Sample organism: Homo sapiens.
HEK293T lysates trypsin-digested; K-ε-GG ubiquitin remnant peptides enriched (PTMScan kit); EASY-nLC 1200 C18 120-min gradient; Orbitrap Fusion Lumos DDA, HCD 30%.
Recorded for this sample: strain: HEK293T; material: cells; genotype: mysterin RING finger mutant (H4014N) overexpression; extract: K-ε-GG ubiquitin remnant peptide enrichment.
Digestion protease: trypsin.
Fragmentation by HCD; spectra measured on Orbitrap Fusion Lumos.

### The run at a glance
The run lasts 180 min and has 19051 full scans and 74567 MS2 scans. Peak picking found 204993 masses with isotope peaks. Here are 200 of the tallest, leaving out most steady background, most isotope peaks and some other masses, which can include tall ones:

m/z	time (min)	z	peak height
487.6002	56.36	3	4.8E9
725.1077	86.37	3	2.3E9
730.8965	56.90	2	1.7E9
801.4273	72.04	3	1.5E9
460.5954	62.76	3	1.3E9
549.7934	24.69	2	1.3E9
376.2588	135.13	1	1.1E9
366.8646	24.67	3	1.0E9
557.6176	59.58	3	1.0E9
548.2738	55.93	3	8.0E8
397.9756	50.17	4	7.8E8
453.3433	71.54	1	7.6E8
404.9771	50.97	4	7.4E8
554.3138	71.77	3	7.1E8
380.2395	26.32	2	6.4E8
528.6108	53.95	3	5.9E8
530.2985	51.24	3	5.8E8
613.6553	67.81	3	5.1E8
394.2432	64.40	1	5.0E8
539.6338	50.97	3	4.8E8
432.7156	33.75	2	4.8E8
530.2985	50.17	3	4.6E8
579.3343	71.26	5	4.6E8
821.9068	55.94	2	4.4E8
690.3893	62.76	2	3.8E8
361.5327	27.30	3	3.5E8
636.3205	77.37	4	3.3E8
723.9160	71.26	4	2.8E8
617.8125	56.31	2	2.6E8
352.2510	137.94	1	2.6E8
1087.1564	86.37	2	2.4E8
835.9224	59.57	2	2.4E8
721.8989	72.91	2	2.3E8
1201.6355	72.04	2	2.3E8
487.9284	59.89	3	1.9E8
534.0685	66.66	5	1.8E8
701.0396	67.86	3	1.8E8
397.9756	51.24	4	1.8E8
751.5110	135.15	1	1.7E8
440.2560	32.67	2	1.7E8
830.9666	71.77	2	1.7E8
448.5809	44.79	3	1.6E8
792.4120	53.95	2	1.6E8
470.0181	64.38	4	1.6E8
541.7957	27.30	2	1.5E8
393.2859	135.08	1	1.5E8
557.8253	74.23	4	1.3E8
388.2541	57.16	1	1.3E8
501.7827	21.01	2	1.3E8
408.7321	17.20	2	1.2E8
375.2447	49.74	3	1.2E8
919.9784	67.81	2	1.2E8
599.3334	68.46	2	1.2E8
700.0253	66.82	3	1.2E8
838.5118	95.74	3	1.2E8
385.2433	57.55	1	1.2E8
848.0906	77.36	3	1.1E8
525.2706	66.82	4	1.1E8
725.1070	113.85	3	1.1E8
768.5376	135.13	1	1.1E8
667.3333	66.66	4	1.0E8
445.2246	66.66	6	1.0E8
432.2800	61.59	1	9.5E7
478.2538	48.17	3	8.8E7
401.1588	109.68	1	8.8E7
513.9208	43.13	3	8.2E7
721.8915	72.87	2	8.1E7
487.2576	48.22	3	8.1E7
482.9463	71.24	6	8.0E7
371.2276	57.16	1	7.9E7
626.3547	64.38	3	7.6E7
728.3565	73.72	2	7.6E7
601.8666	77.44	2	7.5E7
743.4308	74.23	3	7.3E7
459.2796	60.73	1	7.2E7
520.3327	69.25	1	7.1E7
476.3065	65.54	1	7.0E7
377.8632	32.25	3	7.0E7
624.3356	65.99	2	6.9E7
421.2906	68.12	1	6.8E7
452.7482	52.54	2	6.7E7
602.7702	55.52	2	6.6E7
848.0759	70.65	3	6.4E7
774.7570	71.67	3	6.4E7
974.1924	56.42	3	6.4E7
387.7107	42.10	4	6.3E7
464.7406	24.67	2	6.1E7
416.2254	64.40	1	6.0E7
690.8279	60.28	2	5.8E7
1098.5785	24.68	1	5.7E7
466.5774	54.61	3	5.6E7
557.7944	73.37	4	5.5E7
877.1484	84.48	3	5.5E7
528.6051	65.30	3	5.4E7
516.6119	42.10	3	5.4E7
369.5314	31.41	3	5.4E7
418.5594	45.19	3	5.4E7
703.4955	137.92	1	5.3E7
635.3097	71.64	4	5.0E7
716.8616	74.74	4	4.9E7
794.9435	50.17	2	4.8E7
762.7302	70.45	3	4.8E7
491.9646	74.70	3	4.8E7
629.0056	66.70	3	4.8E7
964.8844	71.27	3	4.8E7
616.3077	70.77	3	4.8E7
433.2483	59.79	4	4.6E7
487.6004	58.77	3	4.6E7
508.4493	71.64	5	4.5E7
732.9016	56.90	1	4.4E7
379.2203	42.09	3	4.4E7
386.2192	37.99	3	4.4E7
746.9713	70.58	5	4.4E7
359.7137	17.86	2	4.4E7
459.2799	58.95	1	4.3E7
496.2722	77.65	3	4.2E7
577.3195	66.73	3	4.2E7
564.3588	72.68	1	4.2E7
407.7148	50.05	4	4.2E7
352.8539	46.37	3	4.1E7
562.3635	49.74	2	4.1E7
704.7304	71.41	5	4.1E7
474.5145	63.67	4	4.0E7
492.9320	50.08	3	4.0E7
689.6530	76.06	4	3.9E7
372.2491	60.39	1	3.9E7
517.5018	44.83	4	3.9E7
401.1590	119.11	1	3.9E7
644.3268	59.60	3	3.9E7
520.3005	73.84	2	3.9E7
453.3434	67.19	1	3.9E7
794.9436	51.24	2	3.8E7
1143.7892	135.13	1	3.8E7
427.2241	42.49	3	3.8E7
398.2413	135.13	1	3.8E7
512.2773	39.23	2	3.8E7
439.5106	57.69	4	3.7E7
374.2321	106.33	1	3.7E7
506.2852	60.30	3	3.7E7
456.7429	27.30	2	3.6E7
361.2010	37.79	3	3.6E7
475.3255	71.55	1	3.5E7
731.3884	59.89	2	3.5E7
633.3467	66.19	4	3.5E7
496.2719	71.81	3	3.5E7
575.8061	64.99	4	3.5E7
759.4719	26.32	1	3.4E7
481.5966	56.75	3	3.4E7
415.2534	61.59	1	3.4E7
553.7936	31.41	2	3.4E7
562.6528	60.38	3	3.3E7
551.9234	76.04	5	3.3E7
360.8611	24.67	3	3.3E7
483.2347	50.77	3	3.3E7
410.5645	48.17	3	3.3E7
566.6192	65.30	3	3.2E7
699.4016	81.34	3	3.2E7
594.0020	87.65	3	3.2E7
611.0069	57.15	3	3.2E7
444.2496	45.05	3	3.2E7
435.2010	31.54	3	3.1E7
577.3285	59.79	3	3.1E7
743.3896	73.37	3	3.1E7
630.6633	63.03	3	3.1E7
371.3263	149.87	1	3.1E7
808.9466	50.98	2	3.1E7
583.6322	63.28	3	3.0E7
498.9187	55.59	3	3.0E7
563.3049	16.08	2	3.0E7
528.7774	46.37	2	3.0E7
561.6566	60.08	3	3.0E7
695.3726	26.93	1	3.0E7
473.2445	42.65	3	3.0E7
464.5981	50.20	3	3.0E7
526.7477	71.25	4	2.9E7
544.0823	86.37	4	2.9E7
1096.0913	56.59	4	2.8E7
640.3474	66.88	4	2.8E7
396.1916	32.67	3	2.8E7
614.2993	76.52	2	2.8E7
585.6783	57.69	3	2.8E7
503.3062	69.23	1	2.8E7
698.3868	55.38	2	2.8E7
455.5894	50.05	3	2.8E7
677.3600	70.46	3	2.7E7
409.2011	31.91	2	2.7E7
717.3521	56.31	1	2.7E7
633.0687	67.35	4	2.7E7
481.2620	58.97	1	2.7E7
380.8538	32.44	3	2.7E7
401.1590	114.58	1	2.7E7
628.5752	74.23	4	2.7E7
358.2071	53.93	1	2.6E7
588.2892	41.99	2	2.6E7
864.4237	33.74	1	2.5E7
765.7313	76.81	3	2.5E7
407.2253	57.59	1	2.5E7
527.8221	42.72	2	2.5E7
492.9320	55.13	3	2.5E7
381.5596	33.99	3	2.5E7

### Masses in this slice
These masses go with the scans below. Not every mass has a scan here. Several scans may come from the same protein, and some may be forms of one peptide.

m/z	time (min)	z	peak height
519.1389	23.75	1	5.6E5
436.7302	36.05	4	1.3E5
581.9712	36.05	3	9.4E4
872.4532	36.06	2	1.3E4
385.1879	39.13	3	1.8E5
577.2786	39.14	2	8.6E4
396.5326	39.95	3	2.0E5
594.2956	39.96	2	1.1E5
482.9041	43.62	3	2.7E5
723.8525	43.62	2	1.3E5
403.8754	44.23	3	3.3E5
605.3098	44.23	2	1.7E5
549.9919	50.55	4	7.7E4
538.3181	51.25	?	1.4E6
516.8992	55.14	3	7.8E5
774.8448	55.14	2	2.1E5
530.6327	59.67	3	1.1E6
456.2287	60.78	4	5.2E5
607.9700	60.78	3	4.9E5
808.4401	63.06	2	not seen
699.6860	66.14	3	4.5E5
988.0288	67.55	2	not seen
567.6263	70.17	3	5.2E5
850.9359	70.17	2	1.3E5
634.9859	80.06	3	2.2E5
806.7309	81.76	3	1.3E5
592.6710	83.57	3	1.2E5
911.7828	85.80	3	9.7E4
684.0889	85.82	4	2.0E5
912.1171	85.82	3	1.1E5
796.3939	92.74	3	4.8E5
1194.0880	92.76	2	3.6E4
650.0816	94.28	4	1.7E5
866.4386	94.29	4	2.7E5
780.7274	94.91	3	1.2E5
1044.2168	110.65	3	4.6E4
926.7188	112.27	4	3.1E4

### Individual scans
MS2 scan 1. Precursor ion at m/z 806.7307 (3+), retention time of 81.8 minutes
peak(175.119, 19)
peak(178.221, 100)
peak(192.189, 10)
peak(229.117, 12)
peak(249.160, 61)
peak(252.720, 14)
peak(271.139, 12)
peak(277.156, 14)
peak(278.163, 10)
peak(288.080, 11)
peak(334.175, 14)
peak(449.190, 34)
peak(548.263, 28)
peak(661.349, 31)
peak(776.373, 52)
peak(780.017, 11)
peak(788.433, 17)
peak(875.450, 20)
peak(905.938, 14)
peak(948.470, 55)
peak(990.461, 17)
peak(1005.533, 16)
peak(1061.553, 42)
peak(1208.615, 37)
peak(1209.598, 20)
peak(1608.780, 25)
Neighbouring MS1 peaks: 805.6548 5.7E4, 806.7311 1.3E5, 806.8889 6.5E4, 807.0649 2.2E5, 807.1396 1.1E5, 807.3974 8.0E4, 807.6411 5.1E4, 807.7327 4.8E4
Potential peptides:
#1 YIGFETVN[Deamidated]GDIFIC[Carbamidomethyl]TQK[GG]AAR | 90%
Explained peaks: y1 = 175.119 | y6 = 788.433 | y7 = 948.470 | y8 = 1061.553 | y9 = 1208.615 | y10++ = 661.349 | y13 = 1608.780 | b2 = 277.156 | b3 = 334.175 | a2 = 249.160 | internal-DI = 229.117 | internal-N[Deamidated]GD = 288.080

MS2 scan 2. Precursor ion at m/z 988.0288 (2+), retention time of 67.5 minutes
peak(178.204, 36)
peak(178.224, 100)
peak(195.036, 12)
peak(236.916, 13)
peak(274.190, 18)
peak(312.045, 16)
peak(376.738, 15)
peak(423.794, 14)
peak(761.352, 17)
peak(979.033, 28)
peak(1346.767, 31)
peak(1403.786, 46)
Potential peptides:
#1 QTGEGVGPQEYTLLK[GG]LK | 50%
#2 QTGEGVGPQEYTLLKLK[GG] | 5%
Too few site-determining ions to place the modification firmly.
Explained peaks for the leading candidate: y10 = 1346.767 | y11 = 1403.786 | precursor-H2O++ = 979.033

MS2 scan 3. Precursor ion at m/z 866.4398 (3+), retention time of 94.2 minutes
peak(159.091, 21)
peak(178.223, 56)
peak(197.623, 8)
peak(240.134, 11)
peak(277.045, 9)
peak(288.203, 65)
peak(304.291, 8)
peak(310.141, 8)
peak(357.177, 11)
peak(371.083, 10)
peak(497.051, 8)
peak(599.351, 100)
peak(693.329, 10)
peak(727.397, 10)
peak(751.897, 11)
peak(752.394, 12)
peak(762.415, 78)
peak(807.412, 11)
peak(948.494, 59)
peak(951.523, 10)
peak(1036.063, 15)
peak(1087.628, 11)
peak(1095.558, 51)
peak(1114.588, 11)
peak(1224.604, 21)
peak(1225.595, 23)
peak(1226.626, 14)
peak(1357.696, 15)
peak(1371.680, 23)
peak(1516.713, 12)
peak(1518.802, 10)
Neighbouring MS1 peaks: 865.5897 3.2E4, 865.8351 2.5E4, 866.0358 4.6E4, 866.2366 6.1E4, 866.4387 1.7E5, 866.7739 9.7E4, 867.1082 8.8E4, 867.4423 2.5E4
Potential peptides:
#1 EKLDQLK[GG]QEFEFWYPVDLR | 90%
Explained peaks: y2 = 288.203 | y5 = 599.351 | y6 = 762.415 | y7 = 948.494 | y8 = 1095.558 | y9 = 1224.604 | y10 = 1371.680 | b6 = 727.397 | b9 = 1226.626 | b2-H2O = 240.134 | b7-H2O = 951.523 | internal-LDQ = 357.177 | imm. W = 159.091

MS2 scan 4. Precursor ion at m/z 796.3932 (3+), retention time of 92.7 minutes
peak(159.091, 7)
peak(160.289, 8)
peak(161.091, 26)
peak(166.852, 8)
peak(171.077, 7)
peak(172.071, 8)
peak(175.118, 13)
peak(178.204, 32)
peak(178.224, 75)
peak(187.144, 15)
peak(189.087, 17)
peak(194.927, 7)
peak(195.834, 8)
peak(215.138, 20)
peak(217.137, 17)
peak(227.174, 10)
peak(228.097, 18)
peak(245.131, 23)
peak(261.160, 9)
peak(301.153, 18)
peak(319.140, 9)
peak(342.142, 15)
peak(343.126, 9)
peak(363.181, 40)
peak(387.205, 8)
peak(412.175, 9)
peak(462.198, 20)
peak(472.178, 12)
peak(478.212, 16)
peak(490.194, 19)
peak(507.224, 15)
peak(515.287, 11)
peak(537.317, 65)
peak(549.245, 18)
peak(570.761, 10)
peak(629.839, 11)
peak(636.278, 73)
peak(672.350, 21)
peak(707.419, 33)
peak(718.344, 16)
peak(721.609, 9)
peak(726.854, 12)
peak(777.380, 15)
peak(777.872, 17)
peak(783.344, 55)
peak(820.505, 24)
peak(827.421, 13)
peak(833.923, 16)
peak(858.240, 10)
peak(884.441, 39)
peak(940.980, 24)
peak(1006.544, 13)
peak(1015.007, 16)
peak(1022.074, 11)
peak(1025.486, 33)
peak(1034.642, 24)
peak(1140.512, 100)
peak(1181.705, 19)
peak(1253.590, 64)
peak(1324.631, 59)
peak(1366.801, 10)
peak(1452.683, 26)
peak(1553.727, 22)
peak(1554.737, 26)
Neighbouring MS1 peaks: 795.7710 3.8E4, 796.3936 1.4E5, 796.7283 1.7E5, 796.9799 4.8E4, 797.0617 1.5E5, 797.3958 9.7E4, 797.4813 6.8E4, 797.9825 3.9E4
Potential peptides:
#1 STGNFLTLTQAIDK[GG]FSADGMR | 99%
Explained peaks: y1 = 175.118 | y3 = 363.181 | y4 = 478.212 | y5 = 549.245 | y6 = 636.278 | y7 = 783.344 | y8 = 1025.486 | y9 = 1140.512 | y9++ = 570.761 | y10 = 1253.590 | y11 = 1324.631 | y12 = 1452.683 | y12++ = 726.854 | y13 = 1553.727 | y13++ = 777.380 | y14++ = 833.923 | y15++ = 884.441 | y16++ = 940.980 | b2 = 189.087 | b5 = 507.224 | y12-NH3++ = 718.344 | b2-H2O = 171.077 | b3-H2O = 228.097 | b4-H2O = 342.142 | b4-NH3 = 343.126 | b5-NH3 = 490.194 | a2 = 161.091 | internal-GN = 172.071 | internal-LT-CO = 187.144 | internal-LT = 215.138 | internal-FL = 261.160 | internal-TQA = 301.153 | internal-GNF = 319.140 | y13 isotope = 1554.737
Looks chimeric with: LLGQFTLIGIPPAPR [z=2] - b2 = 227.174 | y5 = 537.317 | y7 = 707.419 | y8 = 820.505 | y10 = 1034.642 | y11 = 1181.705

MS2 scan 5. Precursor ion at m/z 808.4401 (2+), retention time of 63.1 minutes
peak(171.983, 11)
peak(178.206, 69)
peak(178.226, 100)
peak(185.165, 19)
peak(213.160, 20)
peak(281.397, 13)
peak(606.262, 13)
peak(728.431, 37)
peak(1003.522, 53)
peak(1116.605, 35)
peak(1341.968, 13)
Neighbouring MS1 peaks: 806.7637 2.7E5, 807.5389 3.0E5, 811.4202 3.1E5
Potential peptides:
#1 VIASELGSMPELK[GG]K | 85%
#2 VIASELGSMPELKK[GG] | 5%
Too few site-determining ions to place the modification firmly.
Explained peaks for the leading candidate: y5 = 728.431 | y8 = 1003.522 | y9 = 1116.605 | b2 = 213.160 | a2 = 185.165

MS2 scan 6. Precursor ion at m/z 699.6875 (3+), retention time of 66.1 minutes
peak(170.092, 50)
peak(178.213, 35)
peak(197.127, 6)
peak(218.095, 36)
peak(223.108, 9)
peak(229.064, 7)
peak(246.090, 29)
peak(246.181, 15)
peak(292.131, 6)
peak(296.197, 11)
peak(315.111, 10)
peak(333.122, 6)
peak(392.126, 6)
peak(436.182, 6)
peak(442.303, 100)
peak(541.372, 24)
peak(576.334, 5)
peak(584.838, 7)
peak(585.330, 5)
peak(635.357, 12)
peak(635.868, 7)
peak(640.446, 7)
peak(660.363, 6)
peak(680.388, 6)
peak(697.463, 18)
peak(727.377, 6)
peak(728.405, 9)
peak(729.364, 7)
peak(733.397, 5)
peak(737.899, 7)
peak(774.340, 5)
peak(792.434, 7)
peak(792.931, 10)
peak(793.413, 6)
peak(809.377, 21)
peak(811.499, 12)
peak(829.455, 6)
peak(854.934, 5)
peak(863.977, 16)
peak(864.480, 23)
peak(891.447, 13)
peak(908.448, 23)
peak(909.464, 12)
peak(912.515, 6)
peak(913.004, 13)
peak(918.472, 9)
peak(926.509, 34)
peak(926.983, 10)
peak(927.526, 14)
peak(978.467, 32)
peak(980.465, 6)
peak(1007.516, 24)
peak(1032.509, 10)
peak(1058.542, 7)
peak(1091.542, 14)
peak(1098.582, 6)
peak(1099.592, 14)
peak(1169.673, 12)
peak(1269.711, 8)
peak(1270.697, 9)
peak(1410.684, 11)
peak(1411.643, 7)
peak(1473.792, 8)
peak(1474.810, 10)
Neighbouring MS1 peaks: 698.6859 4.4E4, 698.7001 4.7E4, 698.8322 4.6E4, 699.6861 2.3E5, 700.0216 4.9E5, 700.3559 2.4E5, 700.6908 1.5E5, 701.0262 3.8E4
Potential peptides:
#1 NMSYQGFTK[GG]DNGVVPVVK | 99%
Explained peaks: y2 = 246.181 | y4 = 442.303 | y5 = 541.372 | y6 = 640.446 | y7 = 697.463 | y8 = 811.499 | y10++ = 584.838 | y11 = 1269.711 | y11++ = 635.357 | y13 = 1473.792 | b2 = 246.090 | b3 = 333.122 | y10-NH3++ = 576.334 | y13-H2O++ = 728.405 | y14-H2O++ = 792.434 | y14-NH3++ = 792.931 | b2-NH3 = 229.064 | b3-H2O = 315.111 | a2 = 218.095 | internal-VVP = 296.197 | internal-SYQG = 436.182

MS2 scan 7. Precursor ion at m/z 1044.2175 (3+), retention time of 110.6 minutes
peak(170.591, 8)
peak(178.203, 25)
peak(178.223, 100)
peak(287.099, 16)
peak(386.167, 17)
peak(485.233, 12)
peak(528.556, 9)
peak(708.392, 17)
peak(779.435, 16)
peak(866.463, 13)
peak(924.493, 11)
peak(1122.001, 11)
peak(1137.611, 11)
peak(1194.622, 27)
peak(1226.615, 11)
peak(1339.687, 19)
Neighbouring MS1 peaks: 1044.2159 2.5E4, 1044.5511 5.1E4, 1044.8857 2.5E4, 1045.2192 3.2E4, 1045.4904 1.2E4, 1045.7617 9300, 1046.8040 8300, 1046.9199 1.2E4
Potential peptides:
#1 DNGVVPVVK[GG]ELMGEEILGASLSAPLTSYK | 90%
Explained peaks: y6 = 708.392 | y7 = 779.435 | y8 = 866.463 | y11 = 1137.611 | y12 = 1194.622 | b3 = 287.099 | b4 = 386.167 | b5 = 485.233

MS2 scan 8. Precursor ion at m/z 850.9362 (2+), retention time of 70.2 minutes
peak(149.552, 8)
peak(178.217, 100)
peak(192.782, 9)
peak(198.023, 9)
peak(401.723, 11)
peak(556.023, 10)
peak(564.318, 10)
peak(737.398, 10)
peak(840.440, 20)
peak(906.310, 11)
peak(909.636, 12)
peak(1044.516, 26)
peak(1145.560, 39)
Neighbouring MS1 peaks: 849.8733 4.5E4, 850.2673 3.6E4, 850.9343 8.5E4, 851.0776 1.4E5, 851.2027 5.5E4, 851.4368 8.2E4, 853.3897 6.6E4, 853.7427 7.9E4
Potential peptides:
#1 EALK[GG]TGFFEFQAAK | 90%
Explained peaks: y5 = 564.318 | y7 = 840.440 | y9 = 1044.516 | y10 = 1145.560

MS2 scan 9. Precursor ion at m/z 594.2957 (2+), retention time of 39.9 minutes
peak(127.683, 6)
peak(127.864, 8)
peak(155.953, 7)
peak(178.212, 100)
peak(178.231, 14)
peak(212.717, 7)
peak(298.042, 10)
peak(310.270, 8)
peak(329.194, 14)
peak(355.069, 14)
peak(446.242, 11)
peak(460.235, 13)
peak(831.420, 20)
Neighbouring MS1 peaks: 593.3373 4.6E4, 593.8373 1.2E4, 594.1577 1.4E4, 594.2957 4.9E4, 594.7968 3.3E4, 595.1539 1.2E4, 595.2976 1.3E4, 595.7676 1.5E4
Potential peptides:
#1 ENLEK[GG]MGPR | 90%
Explained peaks: y3 = 329.194 | y4 = 460.235 | y6 = 831.420

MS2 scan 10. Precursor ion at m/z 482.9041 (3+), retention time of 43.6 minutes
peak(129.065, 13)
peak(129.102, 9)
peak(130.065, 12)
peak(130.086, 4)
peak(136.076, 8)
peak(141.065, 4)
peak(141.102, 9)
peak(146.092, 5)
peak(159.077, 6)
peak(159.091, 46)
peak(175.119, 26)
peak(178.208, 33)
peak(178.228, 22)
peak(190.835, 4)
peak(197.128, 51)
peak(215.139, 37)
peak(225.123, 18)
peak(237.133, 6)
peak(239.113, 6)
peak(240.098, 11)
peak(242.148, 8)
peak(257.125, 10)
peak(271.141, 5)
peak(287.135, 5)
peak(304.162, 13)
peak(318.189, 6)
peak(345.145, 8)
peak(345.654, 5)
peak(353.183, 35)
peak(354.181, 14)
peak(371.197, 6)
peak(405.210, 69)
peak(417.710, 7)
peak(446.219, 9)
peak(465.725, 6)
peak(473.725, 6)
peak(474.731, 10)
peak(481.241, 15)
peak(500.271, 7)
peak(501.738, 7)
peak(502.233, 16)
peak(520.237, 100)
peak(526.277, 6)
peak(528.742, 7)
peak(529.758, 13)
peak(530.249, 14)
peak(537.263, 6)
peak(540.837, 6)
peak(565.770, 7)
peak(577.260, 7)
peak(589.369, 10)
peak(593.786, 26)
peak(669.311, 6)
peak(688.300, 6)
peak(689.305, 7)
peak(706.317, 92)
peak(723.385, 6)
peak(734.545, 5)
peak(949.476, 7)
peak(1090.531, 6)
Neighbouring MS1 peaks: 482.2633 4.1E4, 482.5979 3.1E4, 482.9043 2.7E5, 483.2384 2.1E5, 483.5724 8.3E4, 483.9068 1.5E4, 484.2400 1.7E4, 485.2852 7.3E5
Potential peptides:
#1 EIQQK[GG]WDTER | 99%
Explained peaks: y1 = 175.119 | y2 = 304.162 | y3 = 405.210 | y4 = 520.237 | y5 = 706.317 | y6++ = 474.731 | b3 = 371.197 | y2-NH3 = 287.135 | y5-H2O = 688.300 | y5-NH3++ = 345.145 | y6-H2O++ = 465.725 | y7-H2O++ = 529.758 | y7-NH3++ = 530.249 | y8-H2O++ = 593.786 | b2-H2O = 225.123 | b3-H2O = 353.183 | b4-H2O = 481.241 | b5-H2O = 723.385 | a2 = 215.139 | internal-IQ = 242.148 | internal-QQ = 257.125 | imm. W = 159.091

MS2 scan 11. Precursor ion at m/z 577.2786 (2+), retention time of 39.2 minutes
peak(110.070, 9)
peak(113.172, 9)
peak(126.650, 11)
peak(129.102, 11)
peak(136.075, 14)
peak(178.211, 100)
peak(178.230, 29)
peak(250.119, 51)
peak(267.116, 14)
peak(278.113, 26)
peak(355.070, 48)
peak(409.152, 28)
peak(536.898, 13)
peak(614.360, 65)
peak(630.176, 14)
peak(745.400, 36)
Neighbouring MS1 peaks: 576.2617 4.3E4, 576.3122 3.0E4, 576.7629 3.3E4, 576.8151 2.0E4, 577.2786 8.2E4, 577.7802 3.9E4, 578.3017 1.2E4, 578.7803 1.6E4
Potential peptides:
#1 NYMMPAK[GG]GK | 90%
Explained peaks: y5 = 614.360 | y6 = 745.400 | b2 = 278.113 | b3 = 409.152 | y1-H2O = 129.102 | a2 = 250.119 | imm. Y = 136.075

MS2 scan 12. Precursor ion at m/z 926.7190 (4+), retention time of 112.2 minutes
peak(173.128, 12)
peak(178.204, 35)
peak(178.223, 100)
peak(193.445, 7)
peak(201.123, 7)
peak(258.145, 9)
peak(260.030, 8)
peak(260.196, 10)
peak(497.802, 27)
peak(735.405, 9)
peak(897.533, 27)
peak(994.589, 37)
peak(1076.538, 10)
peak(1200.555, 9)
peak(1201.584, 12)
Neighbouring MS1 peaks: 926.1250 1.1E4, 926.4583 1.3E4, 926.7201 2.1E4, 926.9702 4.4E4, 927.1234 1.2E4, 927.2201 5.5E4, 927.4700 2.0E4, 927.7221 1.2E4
Potential peptides:
#1 SLGLSDEEIVK[GG]FSEAEHWLDYFPPLAIQDLK | 60%
Explained peaks: y2 = 260.196 | y8 = 897.533 | y9 = 994.589 | y9++ = 497.802 | b2 = 201.123 | b3 = 258.145 | b20++ = 1200.555 | y20-NH3++ = 1201.584 | a2 = 173.128

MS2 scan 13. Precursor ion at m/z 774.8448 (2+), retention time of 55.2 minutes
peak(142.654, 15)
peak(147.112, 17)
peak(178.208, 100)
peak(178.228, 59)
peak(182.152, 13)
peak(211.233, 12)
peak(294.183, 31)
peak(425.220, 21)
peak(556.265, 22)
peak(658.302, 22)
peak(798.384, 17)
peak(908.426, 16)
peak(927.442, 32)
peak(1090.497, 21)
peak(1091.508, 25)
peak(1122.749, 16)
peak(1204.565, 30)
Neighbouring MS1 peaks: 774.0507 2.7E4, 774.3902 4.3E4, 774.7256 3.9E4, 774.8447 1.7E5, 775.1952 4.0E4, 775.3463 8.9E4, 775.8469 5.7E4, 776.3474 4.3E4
Potential peptides:
#1 TDQNYEK[GG]MMFK | 99%
Explained peaks: y1 = 147.112 | y2 = 294.183 | y3 = 425.220 | y4 = 556.265 | y5 = 798.384 | y6 = 927.442 | y7 = 1090.497 | y8 = 1204.565 | y9-NH3++ = 658.302 | y7 isotope = 1091.508

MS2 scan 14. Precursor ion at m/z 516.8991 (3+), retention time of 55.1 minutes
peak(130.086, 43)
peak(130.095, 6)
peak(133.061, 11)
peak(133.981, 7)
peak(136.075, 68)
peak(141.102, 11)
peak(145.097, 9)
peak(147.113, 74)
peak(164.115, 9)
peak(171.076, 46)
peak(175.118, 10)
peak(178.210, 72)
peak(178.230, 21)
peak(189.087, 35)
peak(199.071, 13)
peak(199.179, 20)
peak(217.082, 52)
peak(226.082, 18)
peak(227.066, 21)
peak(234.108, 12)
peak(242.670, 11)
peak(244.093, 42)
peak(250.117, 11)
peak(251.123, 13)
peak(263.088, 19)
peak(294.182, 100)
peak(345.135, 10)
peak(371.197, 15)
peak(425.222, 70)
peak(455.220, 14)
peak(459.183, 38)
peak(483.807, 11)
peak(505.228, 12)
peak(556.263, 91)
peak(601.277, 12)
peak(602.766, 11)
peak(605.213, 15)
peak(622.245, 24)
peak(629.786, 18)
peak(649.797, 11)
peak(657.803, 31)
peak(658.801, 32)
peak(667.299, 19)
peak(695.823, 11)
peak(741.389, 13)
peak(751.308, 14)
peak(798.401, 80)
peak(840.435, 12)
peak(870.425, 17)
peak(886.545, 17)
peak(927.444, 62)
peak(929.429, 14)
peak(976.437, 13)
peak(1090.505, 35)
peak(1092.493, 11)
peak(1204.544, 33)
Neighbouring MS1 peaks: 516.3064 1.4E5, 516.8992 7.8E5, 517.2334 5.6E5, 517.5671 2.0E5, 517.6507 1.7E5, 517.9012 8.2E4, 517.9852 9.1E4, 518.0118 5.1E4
The same neutral mass as scan 13, at another charge and at about the same time. Shared peaks include scan 13's y1, y2, y3, y4, y5, y6, y7 and y8.
Potential peptides:
#1 TDQNYEK[GG]MMFK | 99%
Explained peaks: y1 = 147.113 | y2 = 294.182 | y3 = 425.222 | y4 = 556.263 | y5 = 798.401 | y6 = 927.444 | y7 = 1090.505 | y8 = 1204.544 | b2 = 217.082 | b4 = 459.183 | b5 = 622.245 | y1-NH3 = 130.086 | y6-H2O++ = 455.220 | y9-H2O++ = 657.803 | b2-H2O = 199.071 | b5-NH3 = 605.213 | a2 = 189.087 | internal-DQ = 244.093 | internal-MM = 263.088 | internal-K[GG]MM = 505.228 | imm. Y = 136.075

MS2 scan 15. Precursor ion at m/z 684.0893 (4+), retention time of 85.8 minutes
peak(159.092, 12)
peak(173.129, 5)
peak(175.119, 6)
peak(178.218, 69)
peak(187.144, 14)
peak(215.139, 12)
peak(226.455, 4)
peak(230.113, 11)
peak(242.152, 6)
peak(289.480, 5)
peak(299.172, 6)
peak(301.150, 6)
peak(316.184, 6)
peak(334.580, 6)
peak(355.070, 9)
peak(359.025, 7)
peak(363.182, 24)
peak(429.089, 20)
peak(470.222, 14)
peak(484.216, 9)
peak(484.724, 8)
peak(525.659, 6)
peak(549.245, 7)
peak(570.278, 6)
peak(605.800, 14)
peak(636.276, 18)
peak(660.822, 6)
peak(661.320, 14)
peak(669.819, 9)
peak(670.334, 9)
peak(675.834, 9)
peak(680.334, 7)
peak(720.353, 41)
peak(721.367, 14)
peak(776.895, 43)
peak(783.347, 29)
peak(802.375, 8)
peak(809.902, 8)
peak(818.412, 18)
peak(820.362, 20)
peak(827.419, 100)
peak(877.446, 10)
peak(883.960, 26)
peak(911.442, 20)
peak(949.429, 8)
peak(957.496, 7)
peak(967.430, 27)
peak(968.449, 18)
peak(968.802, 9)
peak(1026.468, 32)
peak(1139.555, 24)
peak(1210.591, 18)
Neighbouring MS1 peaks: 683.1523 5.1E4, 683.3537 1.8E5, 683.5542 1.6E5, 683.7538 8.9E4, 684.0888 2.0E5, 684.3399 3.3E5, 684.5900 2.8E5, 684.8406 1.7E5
Against scan 4, this peptide measures about 346.17 Da heavier. Recurring here: that scan's y1, y3, y5, y6 and y7.
Potential peptides:
#1 MSK[GG]STGNFLTLTQAIDKFSADGMR | 99%
Explained peaks: y1 = 175.119 | y3 = 363.182 | y5 = 549.245 | y6 = 636.276 | y7 = 783.347 | y8 = 911.442 | y9 = 1026.468 | y10 = 1139.555 | y10++ = 570.278 | y11 = 1210.591 | y11++ = 605.800 | y13++ = 720.353 | y14++ = 776.895 | y15++ = 827.419 | y16++ = 883.960 | y17++ = 957.496 | b7 = 820.362 | b8 = 967.430 | b8++ = 484.216 | y12-H2O++ = 660.822 | y12-NH3++ = 661.320 | y15-H2O++ = 818.412 | b8-H2O = 949.429 | internal-LT-CO = 187.144 | internal-LT = 215.139 | internal-TQ = 230.113 | internal-TQA = 301.150

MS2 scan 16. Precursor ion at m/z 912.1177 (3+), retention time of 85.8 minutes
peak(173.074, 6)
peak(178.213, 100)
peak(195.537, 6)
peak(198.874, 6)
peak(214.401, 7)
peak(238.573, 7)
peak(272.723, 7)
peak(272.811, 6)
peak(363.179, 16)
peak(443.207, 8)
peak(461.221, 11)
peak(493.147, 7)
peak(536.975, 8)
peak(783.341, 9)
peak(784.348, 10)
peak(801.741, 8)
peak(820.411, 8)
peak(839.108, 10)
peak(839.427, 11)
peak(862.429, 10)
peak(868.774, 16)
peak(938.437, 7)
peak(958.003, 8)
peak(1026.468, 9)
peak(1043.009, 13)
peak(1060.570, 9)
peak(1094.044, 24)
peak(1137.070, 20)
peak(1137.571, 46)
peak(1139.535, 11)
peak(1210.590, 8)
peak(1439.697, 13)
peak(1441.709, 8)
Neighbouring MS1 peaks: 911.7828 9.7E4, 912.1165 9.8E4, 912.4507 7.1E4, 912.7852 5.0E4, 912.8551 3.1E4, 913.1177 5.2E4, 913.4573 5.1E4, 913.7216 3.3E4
Potential peptides:
#1 MSK[GG]STGNFLTLTQAIDKFSADGMR isolated at M+1 | 90%
Explained peaks: y3 = 363.179 | y7 = 783.341 | y9 = 1026.468 | y10 = 1139.535 | y11 = 1210.590 | y13 = 1439.697 | y19++ = 1043.009 | y21++ = 1137.070 | b3 = 461.221 | b3-H2O = 443.207 | y7 isotope = 784.348 | y21++ isotope = 1137.571

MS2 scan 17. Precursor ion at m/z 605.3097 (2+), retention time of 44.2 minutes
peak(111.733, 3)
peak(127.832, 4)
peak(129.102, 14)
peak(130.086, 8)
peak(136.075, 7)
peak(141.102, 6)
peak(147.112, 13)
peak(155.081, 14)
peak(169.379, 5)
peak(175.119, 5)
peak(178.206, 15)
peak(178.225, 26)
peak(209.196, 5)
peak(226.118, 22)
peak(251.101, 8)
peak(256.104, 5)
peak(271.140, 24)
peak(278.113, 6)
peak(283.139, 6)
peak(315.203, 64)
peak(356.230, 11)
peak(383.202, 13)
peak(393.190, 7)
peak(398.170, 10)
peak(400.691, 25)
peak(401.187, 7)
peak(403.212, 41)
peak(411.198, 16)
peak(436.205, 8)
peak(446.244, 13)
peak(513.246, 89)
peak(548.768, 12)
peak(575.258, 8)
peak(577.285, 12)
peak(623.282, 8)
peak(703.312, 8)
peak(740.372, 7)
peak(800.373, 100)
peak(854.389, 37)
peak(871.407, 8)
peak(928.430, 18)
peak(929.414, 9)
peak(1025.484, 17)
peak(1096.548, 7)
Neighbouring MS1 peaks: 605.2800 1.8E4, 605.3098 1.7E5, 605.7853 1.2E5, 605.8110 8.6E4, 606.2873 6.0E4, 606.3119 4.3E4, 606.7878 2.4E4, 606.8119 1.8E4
Potential peptides:
#1 LK[GG]NYMMPAK | 99%
Explained peaks: y1 = 147.112 | y3 = 315.203 | y4 = 446.244 | y5 = 577.285 | y7 = 854.389 | y8++ = 548.768 | b2 = 356.230 | y1-H2O = 129.102 | y1-NH3 = 130.086 | imm. Y = 136.075
Looks chimeric with: GGAPGAPQGDPMR [z=2] - y1 = 175.119 | b4 = 283.139 | y3 = 403.212 | b6 = 411.198 | y5 = 575.258 | y7 = 800.373 | y8 = 871.407 | y9 = 928.430 | y10 = 1025.484

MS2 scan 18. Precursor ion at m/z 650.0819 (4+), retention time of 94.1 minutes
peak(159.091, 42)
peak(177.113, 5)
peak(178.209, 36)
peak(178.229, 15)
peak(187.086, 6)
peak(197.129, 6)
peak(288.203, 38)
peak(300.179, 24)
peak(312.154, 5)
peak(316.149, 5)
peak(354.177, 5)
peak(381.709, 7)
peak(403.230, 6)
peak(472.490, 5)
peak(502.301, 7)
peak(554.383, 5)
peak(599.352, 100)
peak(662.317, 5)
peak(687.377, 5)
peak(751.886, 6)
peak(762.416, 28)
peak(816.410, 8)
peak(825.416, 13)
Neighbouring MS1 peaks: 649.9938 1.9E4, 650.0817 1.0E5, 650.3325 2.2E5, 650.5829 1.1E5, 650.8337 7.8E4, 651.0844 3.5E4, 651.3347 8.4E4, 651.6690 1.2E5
The same neutral mass as scan 3, in a different charge state and at about the same time. A modification may sit on another residue here, which would move the fragments between the two sites. The peaks in common include that scan's y2, y5 and y6.
Potential peptides:
#1 EK[GG]LDQLKQEFEFWYPVDLR | 70%
#2 EKLDQLK[GG]QEFEFWYPVDLR | 20%
Too few site-determining ions to place the modification firmly.
Explained peaks for the leading candidate: y2 = 288.203 | y3 = 403.230 | y4 = 502.301 | y5 = 599.352 | y5++ = 300.179 | y6 = 762.416 | y6++ = 381.709 | b11++ = 751.886 | b12++ = 825.416 | b2-H2O = 354.177 | b12-H2O++ = 816.410 | internal-PV = 197.129 | internal-PVD = 312.154 | imm. W = 159.091

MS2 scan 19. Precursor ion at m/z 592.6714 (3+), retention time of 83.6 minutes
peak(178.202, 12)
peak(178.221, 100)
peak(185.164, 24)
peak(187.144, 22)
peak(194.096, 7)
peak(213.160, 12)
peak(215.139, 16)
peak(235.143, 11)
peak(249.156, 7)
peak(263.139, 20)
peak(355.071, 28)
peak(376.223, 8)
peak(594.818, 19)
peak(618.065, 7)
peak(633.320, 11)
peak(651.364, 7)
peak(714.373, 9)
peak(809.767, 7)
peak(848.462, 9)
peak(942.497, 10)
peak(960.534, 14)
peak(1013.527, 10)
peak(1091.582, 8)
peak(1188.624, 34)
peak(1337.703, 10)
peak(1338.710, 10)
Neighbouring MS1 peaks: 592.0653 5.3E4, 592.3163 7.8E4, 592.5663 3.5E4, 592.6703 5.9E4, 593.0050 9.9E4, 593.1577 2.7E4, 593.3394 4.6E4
Potential peptides:
#1 VIYVLPMLTIK[GG]EDK | 95%
#2 VIYVLPMLTIKEDK[GG] | 5%
Too few site-determining ions to place the modification firmly.
Explained peaks for the leading candidate: y4 = 633.320 | y7 = 960.534 | y8 = 1091.582 | y9 = 1188.624 | y9++ = 594.818 | y10++ = 651.364 | b2 = 213.160 | b3 = 376.223 | a2 = 185.164

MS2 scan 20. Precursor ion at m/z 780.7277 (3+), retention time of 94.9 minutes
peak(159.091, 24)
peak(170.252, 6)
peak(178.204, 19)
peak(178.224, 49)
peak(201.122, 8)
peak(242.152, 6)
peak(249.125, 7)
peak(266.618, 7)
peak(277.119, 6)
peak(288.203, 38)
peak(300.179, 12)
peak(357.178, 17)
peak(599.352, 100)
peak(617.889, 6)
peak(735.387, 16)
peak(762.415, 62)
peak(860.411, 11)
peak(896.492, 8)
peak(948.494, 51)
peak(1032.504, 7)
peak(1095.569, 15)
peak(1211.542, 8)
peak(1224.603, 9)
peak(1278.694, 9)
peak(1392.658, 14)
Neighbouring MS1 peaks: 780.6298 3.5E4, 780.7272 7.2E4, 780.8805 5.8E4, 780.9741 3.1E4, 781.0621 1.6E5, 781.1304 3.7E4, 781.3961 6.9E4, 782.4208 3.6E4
Against scan 3, this peptide measures about 257.14 Da lighter. Recurring here: scan 3's y2, y5, y6, y7, y8 and y9.
Potential peptides:
#1 LDQLK[GG]QEFEFWYPVDLR | 90%
Explained peaks: y2 = 288.203 | y5 = 599.352 | y5++ = 300.179 | y6 = 762.415 | y7 = 948.494 | y8 = 1095.569 | y9 = 1224.603 | b3 = 357.178 | a2 = 201.122 | internal-QL = 242.152 | internal-EF-CO = 249.125 | internal-EF = 277.119 | imm. W = 159.091

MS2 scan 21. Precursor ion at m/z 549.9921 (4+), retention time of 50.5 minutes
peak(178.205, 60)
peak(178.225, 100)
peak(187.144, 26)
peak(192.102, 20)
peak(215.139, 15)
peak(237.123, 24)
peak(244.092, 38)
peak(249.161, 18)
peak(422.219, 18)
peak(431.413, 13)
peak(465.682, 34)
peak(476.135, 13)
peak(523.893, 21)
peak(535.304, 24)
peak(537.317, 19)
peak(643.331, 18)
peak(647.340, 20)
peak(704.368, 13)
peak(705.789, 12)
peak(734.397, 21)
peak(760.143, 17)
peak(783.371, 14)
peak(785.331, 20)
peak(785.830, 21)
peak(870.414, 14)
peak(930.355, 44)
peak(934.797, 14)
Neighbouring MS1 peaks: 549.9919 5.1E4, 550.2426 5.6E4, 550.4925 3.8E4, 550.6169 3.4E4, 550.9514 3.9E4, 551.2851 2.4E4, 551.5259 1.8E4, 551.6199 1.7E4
Potential peptides:
#1 YTIYSPK[GG]DGQPC[Carbamidomethyl]MDHDR | 60%
Explained peaks: y7 = 930.355 | y7++ = 465.682 | y12++ = 785.331 | y12+++ = 523.893 | a2 = 237.123 | y12++ isotope = 785.830

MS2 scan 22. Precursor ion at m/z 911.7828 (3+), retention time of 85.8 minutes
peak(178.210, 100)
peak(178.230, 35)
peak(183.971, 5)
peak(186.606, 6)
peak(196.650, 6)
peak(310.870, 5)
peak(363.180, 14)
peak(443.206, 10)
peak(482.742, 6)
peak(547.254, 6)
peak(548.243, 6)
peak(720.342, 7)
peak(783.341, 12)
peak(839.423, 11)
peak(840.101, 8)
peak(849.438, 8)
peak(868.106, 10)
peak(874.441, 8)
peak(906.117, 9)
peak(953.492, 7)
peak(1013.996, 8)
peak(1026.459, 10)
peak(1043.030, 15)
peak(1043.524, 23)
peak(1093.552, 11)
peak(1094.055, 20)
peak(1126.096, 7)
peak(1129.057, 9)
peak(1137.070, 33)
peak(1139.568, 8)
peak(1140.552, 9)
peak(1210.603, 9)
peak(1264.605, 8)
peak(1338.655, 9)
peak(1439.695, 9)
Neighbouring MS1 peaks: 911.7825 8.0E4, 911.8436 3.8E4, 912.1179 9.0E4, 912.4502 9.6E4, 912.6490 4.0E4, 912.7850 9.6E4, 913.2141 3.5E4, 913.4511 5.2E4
Same neutral mass as scan 15, at another charge and at about the same time. Shared peaks include scan 15's y3, y7, y9, y10, y11 and y13++.
Potential peptides:
#1 MSK[GG]STGNFLTLTQAIDKFSADGMR | 90%
Explained peaks: y3 = 363.180 | y7 = 783.341 | y9 = 1026.459 | y10 = 1139.568 | y11 = 1210.603 | y12 = 1338.655 | y13 = 1439.695 | y13++ = 720.342 | y19++ = 1043.030 | y20++ = 1093.552 | y21++ = 1137.070 | y23+++ = 868.106 | b4 = 548.243 | b3-H2O = 443.206 | precursor-NH3+++ = 906.117 | y19++ isotope = 1043.524 | y20++ isotope = 1094.055

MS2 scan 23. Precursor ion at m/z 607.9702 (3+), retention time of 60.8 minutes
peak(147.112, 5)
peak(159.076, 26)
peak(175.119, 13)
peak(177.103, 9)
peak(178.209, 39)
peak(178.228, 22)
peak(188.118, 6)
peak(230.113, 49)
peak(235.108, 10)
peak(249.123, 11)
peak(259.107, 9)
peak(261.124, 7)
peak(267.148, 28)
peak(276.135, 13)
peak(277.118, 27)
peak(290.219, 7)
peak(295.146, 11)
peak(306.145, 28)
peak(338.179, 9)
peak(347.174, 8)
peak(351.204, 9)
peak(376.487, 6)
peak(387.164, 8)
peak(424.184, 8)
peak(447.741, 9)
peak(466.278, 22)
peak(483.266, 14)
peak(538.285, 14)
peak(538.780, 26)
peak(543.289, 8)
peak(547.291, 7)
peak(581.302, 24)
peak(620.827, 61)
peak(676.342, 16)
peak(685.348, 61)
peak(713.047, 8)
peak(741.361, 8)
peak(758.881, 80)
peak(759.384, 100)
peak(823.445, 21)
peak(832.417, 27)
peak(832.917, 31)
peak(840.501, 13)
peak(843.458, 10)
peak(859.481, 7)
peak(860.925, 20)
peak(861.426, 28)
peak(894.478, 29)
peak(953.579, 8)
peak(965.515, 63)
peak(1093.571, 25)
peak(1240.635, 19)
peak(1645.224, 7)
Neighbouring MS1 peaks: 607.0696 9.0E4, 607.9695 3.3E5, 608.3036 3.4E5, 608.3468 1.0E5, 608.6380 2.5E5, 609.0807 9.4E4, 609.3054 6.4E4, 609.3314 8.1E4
Potential peptides:
#1 TGFFEFQAAK[GG]DKYR | 99%
Explained peaks: y1 = 175.119 | y2 = 338.179 | y3 = 466.278 | y4 = 581.302 | y5 = 823.445 | y6 = 894.478 | y6++ = 447.741 | y7 = 965.515 | y7++ = 483.266 | y8 = 1093.571 | y8++ = 547.291 | y9 = 1240.635 | y9++ = 620.827 | y10++ = 685.348 | y11++ = 758.881 | y12++ = 832.417 | y13++ = 860.925 | b2 = 159.076 | b3 = 306.145 | y8-H2O++ = 538.285 | y8-NH3++ = 538.780 | y10-H2O++ = 676.342 | internal-FE-CO = 249.123 | internal-FE-H2O = 259.107 | internal-FF-CO = 267.148 | internal-FQ = 276.135 | internal-FE = 277.118 | internal-FF = 295.146 | internal-FQA = 347.174 | internal-FFE = 424.184 | y11++ isotope = 759.384 | y12++ isotope = 832.917 | y13++ isotope = 861.426

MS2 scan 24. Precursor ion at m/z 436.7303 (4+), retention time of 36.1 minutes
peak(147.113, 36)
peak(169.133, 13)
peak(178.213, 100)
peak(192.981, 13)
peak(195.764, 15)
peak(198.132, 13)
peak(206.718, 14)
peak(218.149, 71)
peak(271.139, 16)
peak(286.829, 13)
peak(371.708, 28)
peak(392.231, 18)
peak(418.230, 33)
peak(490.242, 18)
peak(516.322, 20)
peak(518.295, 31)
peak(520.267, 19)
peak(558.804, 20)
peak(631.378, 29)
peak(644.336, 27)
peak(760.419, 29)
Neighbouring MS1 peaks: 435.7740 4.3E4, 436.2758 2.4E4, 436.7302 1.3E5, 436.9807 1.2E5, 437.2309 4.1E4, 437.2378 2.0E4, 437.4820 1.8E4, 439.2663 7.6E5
Potential peptides:
#1 IQSQNDREK[GG]LAEAK | 90%
Explained peaks: y1 = 147.113 | y2 = 218.149 | y4 = 418.230 | y10++ = 644.336

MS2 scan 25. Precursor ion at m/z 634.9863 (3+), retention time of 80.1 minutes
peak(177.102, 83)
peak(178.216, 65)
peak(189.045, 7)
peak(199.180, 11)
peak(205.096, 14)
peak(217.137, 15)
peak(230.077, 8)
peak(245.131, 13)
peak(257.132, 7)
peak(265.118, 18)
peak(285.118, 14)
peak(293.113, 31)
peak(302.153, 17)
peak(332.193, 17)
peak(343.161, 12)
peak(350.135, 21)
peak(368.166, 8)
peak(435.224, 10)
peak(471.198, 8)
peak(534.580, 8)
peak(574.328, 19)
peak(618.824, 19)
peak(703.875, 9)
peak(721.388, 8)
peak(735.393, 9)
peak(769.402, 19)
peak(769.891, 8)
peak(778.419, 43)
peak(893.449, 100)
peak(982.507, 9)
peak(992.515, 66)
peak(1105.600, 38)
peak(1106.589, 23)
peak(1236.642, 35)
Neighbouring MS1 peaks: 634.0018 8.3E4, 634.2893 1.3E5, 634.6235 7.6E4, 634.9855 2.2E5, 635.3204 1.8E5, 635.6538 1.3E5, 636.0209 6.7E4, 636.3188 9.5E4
Potential peptides:
#1 GFYEGIMLVDGFK[GG]GQK | 99%
Explained peaks: y3 = 332.193 | y4 = 574.328 | y6 = 778.419 | y7 = 893.449 | y8 = 992.515 | y9 = 1105.600 | y10 = 1236.642 | y10++ = 618.824 | y12++ = 703.875 | b2 = 205.096 | a2 = 177.102 | internal-IM-CO = 217.137 | internal-IM = 245.131 | internal-YE-CO = 265.118 | internal-YE = 293.113 | internal-GIM = 302.153 | internal-YEG = 350.135

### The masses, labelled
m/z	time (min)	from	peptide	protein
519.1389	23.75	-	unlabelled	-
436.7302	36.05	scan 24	IQSQNDREK[GG]LAEAK	LARS1
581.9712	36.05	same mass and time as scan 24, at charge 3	IQSQNDREK[GG]LAEAK	LARS1
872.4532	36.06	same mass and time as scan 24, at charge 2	IQSQNDREK[GG]LAEAK	LARS1
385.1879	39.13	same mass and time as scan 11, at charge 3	NYMMPAK[GG]GK	LARS1
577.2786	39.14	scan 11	NYMMPAK[GG]GK	LARS1
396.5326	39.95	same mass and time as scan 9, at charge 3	ENLEK[GG]MGPR	LARS1
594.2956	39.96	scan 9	ENLEK[GG]MGPR	LARS1
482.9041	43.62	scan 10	EIQQK[GG]WDTER	LARS1
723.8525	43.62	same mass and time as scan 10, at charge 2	EIQQK[GG]WDTER	LARS1
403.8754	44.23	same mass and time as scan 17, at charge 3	LK[GG]NYMMPAK	LARS1
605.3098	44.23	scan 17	LK[GG]NYMMPAK	LARS1
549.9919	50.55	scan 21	YTIYSPK[GG]DGQPC[Carbamidomethyl]MDHDR (uncertain)	LARS1, if the peptide is right
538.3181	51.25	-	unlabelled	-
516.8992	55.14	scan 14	TDQNYEK[GG]MMFK	LARS1
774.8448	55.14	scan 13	TDQNYEK[GG]MMFK	LARS1
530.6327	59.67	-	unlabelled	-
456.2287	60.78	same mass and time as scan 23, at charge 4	TGFFEFQAAK[GG]DKYR	LARS1
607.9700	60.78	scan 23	TGFFEFQAAK[GG]DKYR	LARS1
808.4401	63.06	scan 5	VIASELGSMPELK[GG]K (site uncertain)	LARS1
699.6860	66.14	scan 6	NMSYQGFTK[GG]DNGVVPVVK	LARS1
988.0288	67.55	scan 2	QTGEGVGPQEYTLLK[GG]LK (uncertain)	LARS1, if the peptide is right
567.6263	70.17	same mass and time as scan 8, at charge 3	EALK[GG]TGFFEFQAAK	LARS1
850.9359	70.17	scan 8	EALK[GG]TGFFEFQAAK	LARS1
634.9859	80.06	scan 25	GFYEGIMLVDGFK[GG]GQK	LARS1
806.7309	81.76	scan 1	YIGFETVN[Deamidated]GDIFIC[Carbamidomethyl]TQK[GG]AAR	LARS1
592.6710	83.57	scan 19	VIYVLPMLTIK[GG]EDK (site uncertain)	LARS1
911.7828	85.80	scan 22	MSK[GG]STGNFLTLTQAIDKFSADGMR	LARS1
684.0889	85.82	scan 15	MSK[GG]STGNFLTLTQAIDKFSADGMR	LARS1
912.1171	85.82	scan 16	MSK[GG]STGNFLTLTQAIDKFSADGMR isolated at M+1	LARS1
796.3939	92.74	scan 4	STGNFLTLTQAIDK[GG]FSADGMR	LARS1
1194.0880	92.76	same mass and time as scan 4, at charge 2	STGNFLTLTQAIDK[GG]FSADGMR	LARS1
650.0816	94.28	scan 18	EK[GG]LDQLKQEFEFWYPVDLR (site uncertain)	LARS1
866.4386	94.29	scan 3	EKLDQLK[GG]QEFEFWYPVDLR	LARS1
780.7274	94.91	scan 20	LDQLK[GG]QEFEFWYPVDLR	LARS1
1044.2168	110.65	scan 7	DNGVVPVVK[GG]ELMGEEILGASLSAPLTSYK	LARS1
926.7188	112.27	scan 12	SLGLSDEEIVK[GG]FSEAEHWLDYFPPLAIQDLK (uncertain)	LARS1, if the peptide is right

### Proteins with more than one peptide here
- Scans 1, 3, 4, 5, 6, 7, 8, 9, 10, 11, 13, 14, 15, 16, 17, 18, 19, 20, 22, 23, 24 and 25: 18 peptides of Leucine--tRNA ligase, cytoplasmic (LARS1, Q9P2J5). These scans cover residues 19-28, 313-384, 451-464, 471-486, 653-671, 717-740, 808-836, 913-923, 971-984 and 998-1006 of its 1176 residues. Scans 2, 12 and 21 may belong here too.